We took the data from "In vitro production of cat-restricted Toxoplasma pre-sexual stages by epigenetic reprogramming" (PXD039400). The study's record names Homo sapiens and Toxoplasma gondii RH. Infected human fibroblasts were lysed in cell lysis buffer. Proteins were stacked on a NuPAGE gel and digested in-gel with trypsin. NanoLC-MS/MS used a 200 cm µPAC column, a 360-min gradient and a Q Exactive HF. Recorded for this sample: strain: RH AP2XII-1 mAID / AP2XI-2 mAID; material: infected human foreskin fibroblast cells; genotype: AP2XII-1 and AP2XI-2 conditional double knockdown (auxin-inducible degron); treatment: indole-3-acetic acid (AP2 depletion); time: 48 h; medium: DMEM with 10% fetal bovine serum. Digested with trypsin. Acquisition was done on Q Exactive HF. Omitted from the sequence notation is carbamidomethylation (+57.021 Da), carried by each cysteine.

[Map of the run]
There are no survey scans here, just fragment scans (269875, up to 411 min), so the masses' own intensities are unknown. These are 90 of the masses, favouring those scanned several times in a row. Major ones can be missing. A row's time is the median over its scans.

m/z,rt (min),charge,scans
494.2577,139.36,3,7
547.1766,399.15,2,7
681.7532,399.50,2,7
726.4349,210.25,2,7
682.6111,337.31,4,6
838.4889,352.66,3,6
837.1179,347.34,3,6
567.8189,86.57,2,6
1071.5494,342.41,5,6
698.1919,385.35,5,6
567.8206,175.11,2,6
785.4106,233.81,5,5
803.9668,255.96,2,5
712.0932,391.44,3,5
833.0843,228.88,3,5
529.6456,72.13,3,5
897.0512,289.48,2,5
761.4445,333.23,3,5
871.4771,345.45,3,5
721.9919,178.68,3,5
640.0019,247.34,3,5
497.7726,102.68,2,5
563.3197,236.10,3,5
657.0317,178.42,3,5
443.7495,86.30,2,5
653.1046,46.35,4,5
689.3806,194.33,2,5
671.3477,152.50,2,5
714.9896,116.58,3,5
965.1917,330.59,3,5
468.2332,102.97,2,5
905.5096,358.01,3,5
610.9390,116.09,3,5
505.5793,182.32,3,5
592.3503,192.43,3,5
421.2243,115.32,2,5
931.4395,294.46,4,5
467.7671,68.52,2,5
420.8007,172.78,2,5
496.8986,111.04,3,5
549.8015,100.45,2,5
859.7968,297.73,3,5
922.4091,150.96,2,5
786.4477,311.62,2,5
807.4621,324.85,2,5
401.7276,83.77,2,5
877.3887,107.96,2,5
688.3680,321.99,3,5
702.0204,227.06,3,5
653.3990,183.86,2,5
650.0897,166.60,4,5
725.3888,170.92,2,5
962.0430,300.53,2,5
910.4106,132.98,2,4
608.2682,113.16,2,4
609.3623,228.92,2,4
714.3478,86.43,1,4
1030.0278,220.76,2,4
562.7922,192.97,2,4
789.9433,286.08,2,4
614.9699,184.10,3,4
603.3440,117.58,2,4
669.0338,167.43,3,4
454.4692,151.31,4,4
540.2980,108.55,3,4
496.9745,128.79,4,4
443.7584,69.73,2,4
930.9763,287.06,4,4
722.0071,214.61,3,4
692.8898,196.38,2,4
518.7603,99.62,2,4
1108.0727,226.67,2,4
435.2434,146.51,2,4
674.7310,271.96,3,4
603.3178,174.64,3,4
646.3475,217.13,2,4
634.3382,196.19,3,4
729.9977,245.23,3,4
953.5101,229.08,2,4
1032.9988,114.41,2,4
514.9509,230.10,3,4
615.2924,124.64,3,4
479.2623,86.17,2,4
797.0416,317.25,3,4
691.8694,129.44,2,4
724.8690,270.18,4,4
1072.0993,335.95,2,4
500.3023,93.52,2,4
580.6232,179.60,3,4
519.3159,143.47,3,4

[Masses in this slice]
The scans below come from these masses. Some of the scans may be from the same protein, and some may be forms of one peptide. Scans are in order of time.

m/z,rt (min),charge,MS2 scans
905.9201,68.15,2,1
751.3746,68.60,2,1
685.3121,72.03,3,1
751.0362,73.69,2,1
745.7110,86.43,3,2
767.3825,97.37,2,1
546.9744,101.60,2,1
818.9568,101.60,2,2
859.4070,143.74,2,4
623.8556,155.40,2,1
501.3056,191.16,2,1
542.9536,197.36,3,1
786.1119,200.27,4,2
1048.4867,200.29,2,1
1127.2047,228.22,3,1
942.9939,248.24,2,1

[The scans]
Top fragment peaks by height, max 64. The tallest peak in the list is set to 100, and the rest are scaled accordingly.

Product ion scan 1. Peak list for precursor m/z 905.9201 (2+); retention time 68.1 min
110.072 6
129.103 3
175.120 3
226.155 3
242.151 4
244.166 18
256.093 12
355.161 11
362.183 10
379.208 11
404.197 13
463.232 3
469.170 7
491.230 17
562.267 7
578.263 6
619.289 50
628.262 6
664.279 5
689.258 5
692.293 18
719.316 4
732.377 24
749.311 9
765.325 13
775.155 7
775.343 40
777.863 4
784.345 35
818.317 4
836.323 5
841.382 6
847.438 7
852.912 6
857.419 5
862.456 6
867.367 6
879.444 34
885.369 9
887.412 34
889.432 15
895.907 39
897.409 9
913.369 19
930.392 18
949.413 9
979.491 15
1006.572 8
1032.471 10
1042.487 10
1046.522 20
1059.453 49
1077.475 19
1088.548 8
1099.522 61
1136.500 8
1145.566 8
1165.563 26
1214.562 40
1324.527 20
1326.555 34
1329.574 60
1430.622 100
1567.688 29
Candidate: [+42.0106]-MDLTYIPEDLSSCPK (prob. 0.60)
Matched peaks: 129.103 y1-18; 226.155 y2-18; 244.166 y2; 404.197 y3; 491.230 y4; 578.263 y5; 897.409 p-17^2; 1032.471 y9; 1145.566 y10; 1567.688 b13

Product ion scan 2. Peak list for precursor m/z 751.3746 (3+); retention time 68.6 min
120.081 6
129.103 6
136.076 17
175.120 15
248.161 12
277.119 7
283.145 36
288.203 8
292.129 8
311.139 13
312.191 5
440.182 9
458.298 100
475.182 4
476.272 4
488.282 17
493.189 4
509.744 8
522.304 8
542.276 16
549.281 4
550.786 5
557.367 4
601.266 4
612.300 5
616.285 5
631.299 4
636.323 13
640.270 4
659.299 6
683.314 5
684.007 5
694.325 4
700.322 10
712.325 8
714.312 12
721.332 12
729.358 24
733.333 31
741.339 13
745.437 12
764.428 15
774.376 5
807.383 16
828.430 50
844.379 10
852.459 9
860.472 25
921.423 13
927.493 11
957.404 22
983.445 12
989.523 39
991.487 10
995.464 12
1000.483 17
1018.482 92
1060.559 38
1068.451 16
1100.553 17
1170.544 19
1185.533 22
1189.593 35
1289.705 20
Candidate: KPM[+15.9949]NELVYQLPNGNSTETAK at M+2 (prob. 0.70); or KPM[+15.9949]NELVYQ[+0.9840]LPNGNSTETAK at M+1 (prob. 0.15)
Matched peaks (top candidate): 129.103 y1-18; 136.076 immonium Y; 509.744 y10^2; 549.281 y5; 601.266 internal PM[+15.9949]NEL; 616.285 b5; 636.323 y6; 712.325 b6-17; 729.358 b6; 733.333 y7-17; 764.428 b7-64; 807.383 y8; 828.430 b7; 921.423 y9; 927.493 b8-64; 991.487 b8; 1000.483 y10-18; 1018.482 y10

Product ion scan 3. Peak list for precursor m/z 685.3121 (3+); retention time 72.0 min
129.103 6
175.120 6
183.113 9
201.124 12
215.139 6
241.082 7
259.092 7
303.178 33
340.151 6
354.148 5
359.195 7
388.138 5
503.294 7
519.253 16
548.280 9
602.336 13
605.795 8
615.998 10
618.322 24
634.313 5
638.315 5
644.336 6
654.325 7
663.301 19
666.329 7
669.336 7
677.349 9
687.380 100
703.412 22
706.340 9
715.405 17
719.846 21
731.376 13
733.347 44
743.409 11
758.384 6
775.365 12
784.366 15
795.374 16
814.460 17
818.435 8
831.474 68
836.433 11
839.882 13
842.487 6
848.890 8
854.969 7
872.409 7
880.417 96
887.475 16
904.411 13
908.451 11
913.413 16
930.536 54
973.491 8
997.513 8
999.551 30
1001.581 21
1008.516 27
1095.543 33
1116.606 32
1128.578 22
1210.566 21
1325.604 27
Candidate: EVEEELDDSKFDVTDQR (prob. 0.99)
Matched peaks: 175.120 y1; 201.124 a2; 241.082 internal EE-18; 259.092 internal EE; 303.178 y2; 340.151 b3-18; 388.138 internal EEE; 519.253 y4; 548.280 y9^2; 605.795 y10^2; 618.322 y5; 663.301 y11^2; 719.846 y12^2; 733.347 y6; 775.365 y13-18^2; 784.366 y13^2; 839.882 y14-18^2; 848.890 y14^2; 880.417 y7; 904.411 y15-18^2; 913.413 y15^2; 1008.516 y8; 1095.543 y9; 1210.566 y10; 1325.604 y11

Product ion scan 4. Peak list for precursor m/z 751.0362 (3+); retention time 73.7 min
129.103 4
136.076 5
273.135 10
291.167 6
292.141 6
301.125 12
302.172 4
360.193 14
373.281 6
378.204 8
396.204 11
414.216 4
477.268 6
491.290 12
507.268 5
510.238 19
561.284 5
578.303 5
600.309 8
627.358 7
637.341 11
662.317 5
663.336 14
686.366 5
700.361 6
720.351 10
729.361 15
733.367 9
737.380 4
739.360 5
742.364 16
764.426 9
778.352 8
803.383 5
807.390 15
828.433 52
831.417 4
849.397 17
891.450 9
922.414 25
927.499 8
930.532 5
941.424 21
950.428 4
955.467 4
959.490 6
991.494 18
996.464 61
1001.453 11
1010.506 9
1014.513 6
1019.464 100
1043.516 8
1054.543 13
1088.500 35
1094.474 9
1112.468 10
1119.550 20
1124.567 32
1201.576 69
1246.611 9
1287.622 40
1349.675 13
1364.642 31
Candidate: KPM[+15.9949]NELVYQLPN[+0.9840]GNSTETAK (prob. 0.85)
Matched peaks: 129.103 y1-18; 136.076 immonium Y; 302.172 y3-17; 510.238 y10^2; 729.361 b6; 742.364 b13-18^2; 764.426 b7-64; 807.390 y8; 828.433 b7; 922.414 y9; 927.499 b8-64; 991.494 b8; 1001.453 y10-18; 1019.464 y10; 1119.550 b9

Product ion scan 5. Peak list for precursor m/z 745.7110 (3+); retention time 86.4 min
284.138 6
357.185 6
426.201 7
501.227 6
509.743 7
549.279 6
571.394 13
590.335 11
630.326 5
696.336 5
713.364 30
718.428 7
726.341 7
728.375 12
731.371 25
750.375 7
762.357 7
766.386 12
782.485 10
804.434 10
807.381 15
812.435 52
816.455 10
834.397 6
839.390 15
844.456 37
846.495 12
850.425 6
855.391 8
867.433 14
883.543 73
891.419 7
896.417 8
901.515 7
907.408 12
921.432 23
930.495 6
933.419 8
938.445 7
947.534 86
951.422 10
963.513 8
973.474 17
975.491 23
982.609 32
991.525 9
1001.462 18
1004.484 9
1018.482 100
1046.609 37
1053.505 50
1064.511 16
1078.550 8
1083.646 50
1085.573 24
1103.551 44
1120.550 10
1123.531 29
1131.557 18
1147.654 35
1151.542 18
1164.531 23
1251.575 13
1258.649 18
Candidate: KPMNELVYQLPNGNSTETAK at M+1 (prob. 0.99)
Matched peaks: 357.185 b6^2; 501.227 y10-17^2; 509.743 y10^2; 549.279 y5; 630.326 y12^2; 696.336 b6-17; 713.364 b6; 750.375 y7; 807.381 y8; 812.435 b7; 921.432 y9; 975.491 b8; 1001.462 y10-17; 1018.482 y10; 1053.505 y19^2; 1103.551 b9; 1131.557 y11

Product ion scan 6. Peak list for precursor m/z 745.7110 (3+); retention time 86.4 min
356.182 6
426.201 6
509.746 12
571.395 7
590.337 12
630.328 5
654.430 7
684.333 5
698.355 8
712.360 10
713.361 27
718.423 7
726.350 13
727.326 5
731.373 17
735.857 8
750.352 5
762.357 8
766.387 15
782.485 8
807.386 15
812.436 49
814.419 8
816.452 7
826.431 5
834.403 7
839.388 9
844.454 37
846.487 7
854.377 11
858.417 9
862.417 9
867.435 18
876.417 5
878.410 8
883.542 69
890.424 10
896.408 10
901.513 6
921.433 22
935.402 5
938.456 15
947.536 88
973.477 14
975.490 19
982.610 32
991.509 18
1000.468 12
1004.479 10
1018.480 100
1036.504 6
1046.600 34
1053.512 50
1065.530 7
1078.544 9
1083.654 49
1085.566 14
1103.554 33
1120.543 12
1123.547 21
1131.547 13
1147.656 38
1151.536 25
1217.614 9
Candidate: KPMNELVYQLPNGNSTETAK at M+1 (prob. 0.90)
Matched peaks: 509.746 y10^2; 713.361 b6; 750.352 y7; 807.386 y8; 812.436 b7; 834.403 b15-18^2; 921.433 y9; 975.490 b8; 1000.468 y10-18; 1018.480 y10; 1053.512 y19^2; 1085.566 b9-18; 1103.554 b9; 1131.547 y11

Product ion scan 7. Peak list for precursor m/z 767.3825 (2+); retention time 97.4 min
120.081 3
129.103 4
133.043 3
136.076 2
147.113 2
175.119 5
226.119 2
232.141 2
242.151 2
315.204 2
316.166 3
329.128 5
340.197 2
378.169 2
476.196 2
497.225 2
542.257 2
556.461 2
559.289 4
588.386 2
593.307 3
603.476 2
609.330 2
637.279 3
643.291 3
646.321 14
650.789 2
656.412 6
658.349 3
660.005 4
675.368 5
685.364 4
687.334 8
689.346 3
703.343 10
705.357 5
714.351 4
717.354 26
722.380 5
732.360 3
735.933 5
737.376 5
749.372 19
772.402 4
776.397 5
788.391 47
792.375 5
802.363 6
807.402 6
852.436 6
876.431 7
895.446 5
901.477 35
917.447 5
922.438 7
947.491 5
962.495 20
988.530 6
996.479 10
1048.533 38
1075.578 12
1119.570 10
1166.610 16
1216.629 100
Candidate: GVCPAFLAASPTEGR at M+1 (prob. 0.99)
Matched peaks: 120.081 immonium F; 129.103 a2; 133.043 immonium C(cam); 175.119 y1; 232.141 y2; 316.166 internal PAF; 329.128 internal CPA; 476.196 internal CPAF; 542.257 y5-17; 559.289 y5; 646.321 y6; 717.354 y7; 788.391 y8; 901.477 y9; 1048.533 y10; 1119.570 y11; 1216.629 y12

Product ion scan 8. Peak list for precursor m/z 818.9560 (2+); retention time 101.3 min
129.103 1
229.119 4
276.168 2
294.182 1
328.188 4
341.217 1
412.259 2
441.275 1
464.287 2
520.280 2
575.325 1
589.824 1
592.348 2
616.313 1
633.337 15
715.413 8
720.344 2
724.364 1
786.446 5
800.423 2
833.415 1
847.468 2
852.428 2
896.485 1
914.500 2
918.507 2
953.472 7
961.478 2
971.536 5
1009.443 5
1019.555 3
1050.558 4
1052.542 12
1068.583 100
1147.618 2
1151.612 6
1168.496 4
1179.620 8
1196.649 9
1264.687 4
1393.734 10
Candidate: VEVLQPGQAPSVLGSR (prob. 0.99)
Matched peaks: 229.119 b2; 328.188 b3; 341.217 internal VLQ; 441.275 b4; 589.824 y12-18^2; 715.413 y7; 786.446 y8; 896.485 y9-18; 914.500 y9; 971.536 y10; 1019.555 b10; 1050.558 y11-18; 1068.583 y11; 1179.620 y12-17; 1196.649 y12
Likely interfering peptide: LLCTGATATIPQNFK (2+), giving 294.182 y2; 616.313 b6; 633.337 y5; 847.468 y7; 918.507 y8; 1147.618 y11

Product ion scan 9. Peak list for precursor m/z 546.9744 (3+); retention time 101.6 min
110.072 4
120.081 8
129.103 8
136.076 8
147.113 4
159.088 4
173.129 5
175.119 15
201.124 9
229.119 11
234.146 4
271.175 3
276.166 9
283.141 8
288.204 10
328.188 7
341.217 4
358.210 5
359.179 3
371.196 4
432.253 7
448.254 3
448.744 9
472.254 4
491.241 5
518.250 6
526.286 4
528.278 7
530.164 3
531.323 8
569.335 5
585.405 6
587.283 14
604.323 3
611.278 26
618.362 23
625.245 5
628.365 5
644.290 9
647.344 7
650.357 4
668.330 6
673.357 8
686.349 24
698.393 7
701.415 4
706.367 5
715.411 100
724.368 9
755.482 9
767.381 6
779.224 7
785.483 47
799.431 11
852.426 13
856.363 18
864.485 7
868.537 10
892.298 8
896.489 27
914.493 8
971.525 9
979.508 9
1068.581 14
Candidate: VEVLQPGQAPSVLGSR at M+2 (prob. 0.99)
Matched peaks: 175.119 y1; 201.124 a2; 229.119 b2; 283.141 internal QPG; 328.188 b3; 341.217 internal VLQ; 358.210 y7^2; 432.253 y4; 448.744 y9-18^2; 526.286 y11-17^2; 531.323 y5; 569.335 b5; 618.362 y6; 698.393 y7-17; 706.367 b7-17; 715.411 y7; 896.489 y9-18; 914.493 y9; 971.525 y10; 1068.581 y11

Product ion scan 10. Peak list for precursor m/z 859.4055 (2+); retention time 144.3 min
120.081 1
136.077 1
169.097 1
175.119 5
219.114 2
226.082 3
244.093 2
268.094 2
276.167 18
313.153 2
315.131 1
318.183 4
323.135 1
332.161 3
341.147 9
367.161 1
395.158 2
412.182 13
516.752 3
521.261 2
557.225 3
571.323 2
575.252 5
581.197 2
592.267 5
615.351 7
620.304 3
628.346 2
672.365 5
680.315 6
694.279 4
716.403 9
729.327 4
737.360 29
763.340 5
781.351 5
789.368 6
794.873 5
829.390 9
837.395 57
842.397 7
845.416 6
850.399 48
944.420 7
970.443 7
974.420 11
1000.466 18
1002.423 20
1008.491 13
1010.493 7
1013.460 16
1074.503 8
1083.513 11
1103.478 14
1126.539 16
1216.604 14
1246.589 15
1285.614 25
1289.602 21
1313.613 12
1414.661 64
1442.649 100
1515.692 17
Candidate: no confident match

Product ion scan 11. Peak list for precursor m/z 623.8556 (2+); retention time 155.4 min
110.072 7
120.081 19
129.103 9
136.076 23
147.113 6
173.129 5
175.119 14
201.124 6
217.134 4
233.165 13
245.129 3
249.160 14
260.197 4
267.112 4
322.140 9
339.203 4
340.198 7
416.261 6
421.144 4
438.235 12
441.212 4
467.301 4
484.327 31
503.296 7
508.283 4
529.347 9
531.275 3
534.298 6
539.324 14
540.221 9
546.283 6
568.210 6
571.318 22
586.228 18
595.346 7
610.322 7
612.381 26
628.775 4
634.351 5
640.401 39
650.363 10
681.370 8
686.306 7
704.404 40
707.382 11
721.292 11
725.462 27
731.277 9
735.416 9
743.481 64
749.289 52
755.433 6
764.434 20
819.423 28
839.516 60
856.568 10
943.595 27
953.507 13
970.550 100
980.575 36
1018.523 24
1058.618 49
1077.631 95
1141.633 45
Candidate: STDSLTLLLQR (prob. 0.95)
Matched peaks: 175.119 y1; 416.261 y3; 529.347 y4; 725.462 y6-18; 743.481 y6; 856.568 y7; 943.595 y8; 1058.618 y9

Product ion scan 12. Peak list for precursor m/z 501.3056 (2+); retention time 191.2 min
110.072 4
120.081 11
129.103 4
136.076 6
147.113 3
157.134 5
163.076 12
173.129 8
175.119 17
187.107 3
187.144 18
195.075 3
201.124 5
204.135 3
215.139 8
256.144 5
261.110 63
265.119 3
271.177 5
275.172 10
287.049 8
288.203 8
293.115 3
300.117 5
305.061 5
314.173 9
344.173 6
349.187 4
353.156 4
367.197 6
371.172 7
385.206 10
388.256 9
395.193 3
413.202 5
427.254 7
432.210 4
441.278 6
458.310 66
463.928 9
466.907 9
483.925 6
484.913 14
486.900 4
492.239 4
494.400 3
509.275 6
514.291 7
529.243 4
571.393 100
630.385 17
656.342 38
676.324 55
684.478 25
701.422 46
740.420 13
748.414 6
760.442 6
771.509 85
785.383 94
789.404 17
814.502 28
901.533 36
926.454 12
Candidate: ETSILGLLR (prob. 0.99)
Matched peaks: 175.119 y1; 271.177 y2-17; 288.203 y2; 300.117 b3-18; 413.202 b4-18; 441.278 y4-17; 458.310 y4; 571.393 y5; 684.478 y6; 771.509 y7

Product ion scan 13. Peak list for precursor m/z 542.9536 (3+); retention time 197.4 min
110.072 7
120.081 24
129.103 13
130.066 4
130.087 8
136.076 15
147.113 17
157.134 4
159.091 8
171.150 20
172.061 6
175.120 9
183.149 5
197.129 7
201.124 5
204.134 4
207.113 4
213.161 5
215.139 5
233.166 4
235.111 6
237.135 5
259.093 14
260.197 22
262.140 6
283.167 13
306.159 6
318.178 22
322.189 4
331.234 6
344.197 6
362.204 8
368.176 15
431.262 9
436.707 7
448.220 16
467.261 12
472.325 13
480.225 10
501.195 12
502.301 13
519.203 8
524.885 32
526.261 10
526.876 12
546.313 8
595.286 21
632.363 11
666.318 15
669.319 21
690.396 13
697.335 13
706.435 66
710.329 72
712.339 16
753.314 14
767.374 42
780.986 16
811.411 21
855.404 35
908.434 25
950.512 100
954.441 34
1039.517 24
Candidate: none found

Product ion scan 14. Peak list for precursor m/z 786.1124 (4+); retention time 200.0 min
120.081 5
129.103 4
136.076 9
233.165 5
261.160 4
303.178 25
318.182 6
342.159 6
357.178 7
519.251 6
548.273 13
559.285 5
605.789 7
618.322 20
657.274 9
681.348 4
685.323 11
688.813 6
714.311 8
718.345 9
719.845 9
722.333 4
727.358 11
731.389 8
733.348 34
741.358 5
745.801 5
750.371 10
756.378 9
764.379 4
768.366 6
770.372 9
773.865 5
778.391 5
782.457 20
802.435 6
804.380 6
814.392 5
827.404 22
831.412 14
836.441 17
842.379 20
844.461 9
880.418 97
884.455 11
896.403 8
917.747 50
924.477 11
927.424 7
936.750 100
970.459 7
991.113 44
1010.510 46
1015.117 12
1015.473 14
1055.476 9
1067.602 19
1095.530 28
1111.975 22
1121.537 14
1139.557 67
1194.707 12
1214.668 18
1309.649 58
Compared with scan 3, the neutral mass is about 1087.51 Da heavier. Shared peaks include that scan's y4, y5, y6, y7, y9, y9^2, y10^2 and y12^2.
Candidate: VAYGPEDEAREVEEELDDSKFDVTDQR (prob. 0.99)
Matched peaks: 120.081 immonium F; 136.076 immonium Y; 303.178 y2; 519.251 y4; 548.273 y9^2; 605.789 y10^2; 618.322 y5; 714.311 b7-18; 719.845 y12^2; 733.348 y6; 842.379 y21^3; 880.418 y7; 917.747 y23^3; 936.750 y24^3; 991.113 y25^3; 1095.530 y9

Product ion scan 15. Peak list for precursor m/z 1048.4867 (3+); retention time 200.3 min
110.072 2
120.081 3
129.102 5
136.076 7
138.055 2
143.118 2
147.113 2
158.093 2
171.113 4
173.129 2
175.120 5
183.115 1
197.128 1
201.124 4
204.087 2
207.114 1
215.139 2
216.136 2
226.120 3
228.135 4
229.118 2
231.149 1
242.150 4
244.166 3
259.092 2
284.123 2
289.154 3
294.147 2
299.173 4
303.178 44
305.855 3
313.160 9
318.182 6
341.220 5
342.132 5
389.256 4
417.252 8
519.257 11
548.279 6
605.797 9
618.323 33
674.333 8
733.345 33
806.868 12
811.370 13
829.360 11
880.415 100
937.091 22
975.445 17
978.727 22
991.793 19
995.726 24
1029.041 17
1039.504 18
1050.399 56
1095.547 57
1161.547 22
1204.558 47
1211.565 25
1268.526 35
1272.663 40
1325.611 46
Candidate: VAYGPEDEAREVEEELDDSKFDVTDQR at M+2 (prob. 0.90)
Matched peaks: 120.081 immonium F; 136.076 immonium Y; 143.118 a2; 158.093 y1-17; 171.113 b2; 173.129 internal VT-28; 175.120 y1; 183.115 internal VT-18; 201.124 internal VT; 216.136 internal SK; 229.118 internal EV; 259.092 internal EE; 284.123 internal GPE; 303.178 y2; 342.132 internal PED; 519.257 y4; 548.279 y9^2; 605.797 y10^2; 618.323 y5; 733.345 y6; 880.415 y7; 1095.547 y9; 1325.611 y11

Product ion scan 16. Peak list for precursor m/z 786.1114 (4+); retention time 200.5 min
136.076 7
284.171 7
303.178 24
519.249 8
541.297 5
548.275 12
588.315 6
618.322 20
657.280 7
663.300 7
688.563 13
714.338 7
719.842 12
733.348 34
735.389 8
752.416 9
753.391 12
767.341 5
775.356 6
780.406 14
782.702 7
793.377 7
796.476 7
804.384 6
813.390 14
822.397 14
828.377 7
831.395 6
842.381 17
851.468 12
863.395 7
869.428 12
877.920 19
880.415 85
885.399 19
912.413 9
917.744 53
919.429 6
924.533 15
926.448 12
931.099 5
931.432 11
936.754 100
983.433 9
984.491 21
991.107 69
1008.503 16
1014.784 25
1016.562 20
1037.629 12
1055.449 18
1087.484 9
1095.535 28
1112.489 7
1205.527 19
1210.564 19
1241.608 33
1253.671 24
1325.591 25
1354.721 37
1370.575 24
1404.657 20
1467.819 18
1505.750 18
The same precursor as scan 14. Shared peaks include scan 14's y7, y9, y9^2, y12^2, y21^3, y23^3, y24^3 and y25^3.
Candidate: VAYGPEDEAREVEEELDDSKFDVTDQR (prob. 0.99)
Matched peaks: 136.076 immonium Y; 303.178 y2; 519.249 y4; 548.275 y9^2; 618.322 y5; 663.300 y11^2; 719.842 y12^2; 733.348 y6; 775.356 y13-18^2; 842.381 y21^3; 863.395 y7-17; 880.415 y7; 885.399 y22^3; 917.744 y23^3; 936.754 y24^3; 991.107 y25^3; 1008.503 y8; 1014.784 y26^3; 1095.535 y9; 1210.564 y10; 1325.591 y11

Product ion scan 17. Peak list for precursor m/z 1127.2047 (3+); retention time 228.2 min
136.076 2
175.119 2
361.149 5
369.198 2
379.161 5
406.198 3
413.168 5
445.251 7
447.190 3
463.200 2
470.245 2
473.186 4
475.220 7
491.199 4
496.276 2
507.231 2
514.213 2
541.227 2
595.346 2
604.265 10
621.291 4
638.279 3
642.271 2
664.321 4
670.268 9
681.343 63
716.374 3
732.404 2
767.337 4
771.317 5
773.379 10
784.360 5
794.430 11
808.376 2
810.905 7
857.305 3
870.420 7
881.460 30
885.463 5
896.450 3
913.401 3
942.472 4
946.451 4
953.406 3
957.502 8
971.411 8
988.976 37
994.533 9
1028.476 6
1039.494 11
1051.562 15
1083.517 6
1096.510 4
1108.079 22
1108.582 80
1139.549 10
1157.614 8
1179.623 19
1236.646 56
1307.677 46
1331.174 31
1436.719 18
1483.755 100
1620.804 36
Candidate: QSYLEYFGLAETPAEDQEAGAGGLSLPNTGHR at M+1 (prob. 0.99)
Matched peaks: 136.076 immonium Y; 175.119 y1; 361.149 b3-18; 369.198 y3; 379.161 b3; 406.198 internal YLE; 413.168 internal PAED; 470.245 y4; 475.220 b4-17; 507.231 internal PNTGH; 541.227 internal PAEDQ; 604.265 b5-17; 621.291 b5; 664.321 y6-17; 670.268 internal PAEDQE; 681.343 y6; 767.337 b6-17; 784.360 b6; 794.430 y7; 881.460 y8; 913.401 b7-18; 971.411 b8-17; 988.976 y20^2; 994.533 y9; 1039.494 y21^2; 1051.562 y10; 1083.517 b9-18; 1108.582 y11; 1139.549 y23^2; 1179.623 y12; 1236.646 y13; 1307.677 y14; 1436.719 y15

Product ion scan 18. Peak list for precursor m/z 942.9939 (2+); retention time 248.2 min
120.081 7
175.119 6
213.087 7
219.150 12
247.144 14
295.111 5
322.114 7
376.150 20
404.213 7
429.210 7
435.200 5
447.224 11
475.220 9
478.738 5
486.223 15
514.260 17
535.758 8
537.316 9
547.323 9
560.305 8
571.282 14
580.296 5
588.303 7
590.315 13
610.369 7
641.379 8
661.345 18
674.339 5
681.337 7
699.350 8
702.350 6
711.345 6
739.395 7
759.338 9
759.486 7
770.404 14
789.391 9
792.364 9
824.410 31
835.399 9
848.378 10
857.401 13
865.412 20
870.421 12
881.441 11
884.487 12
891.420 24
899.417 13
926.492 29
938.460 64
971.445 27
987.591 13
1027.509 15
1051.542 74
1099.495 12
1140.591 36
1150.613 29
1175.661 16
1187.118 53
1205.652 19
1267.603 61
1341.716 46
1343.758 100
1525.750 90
Candidate: VFLPDYVLNYASVGEAK (prob. 0.99)
Matched peaks: 120.081 immonium F; 219.150 a2; 247.144 b2; 376.150 internal PDY; 404.213 y4; 475.220 internal PDYV; 588.303 internal PDYVL; 590.315 y6; 661.345 y7; 702.350 internal PDYVLN; 824.410 y8; 938.460 y9; 1051.542 y10; 1150.613 y11; 1525.750 y14

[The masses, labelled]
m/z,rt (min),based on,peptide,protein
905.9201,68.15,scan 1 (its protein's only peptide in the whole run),[+42.0106]-MDLTYIPEDLSSCPK (uncertain),"TAAR3P, if the peptide is right (rests on one peptide)"
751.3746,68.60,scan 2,KPM[+15.9949]NELVYQLPNGNSTETAK at M+2 (uncertain),Uncharacterized protein (B6K993)
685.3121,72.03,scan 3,EVEEELDDSKFDVTDQR,Uncharacterized protein (B6K993)
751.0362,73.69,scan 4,KPM[+15.9949]NELVYQLPN[+0.9840]GNSTETAK,Uncharacterized protein (B6K993)
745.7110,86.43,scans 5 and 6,KPMNELVYQLPNGNSTETAK at M+1,Uncharacterized protein (B6K993)
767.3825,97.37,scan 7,GVCPAFLAASPTEGR at M+1,Putative ribonuclease ZC3H12D (B9QEM9)
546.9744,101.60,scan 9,VEVLQPGQAPSVLGSR at M+2,Uncharacterized protein (B6K993)
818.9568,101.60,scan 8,VEVLQPGQAPSVLGSR,Uncharacterized protein (B6K993)
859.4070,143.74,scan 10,unknown,-
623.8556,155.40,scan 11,STDSLTLLLQR,Putative ribonuclease ZC3H12D (B9QEM9)
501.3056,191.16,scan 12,ETSILGLLR,Putative ribonuclease ZC3H12D (B9QEM9)
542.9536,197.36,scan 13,unknown,-
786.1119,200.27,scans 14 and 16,VAYGPEDEAREVEEELDDSKFDVTDQR,Uncharacterized protein (B6K993)
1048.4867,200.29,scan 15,VAYGPEDEAREVEEELDDSKFDVTDQR at M+2,Uncharacterized protein (B6K993)
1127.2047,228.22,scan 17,QSYLEYFGLAETPAEDQEAGAGGLSLPNTGHR at M+1,Uncharacterized protein (B6K993)
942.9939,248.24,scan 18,VFLPDYVLNYASVGEAK,Putative ribonuclease ZC3H12D (B9QEM9)

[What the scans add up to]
- Scans 2, 3, 4, 5, 6, 8, 9, 14, 15, 16 and 17: 5 peptides of Uncharacterized protein (BN1205_099220, B6K993, Toxoplasma gondii). These scans cover residues 8-34, 37-68, 107-122 and 157-176 of its 205 residues.
- Scans 7, 11, 12 and 18: 4 peptides of Putative ribonuclease ZC3H12D (BN1205_080690, B9QEM9, Toxoplasma gondii). These scans cover residues 683-693, 1125-1133, 1777-1791 and 1839-1855 of its 1968 residues.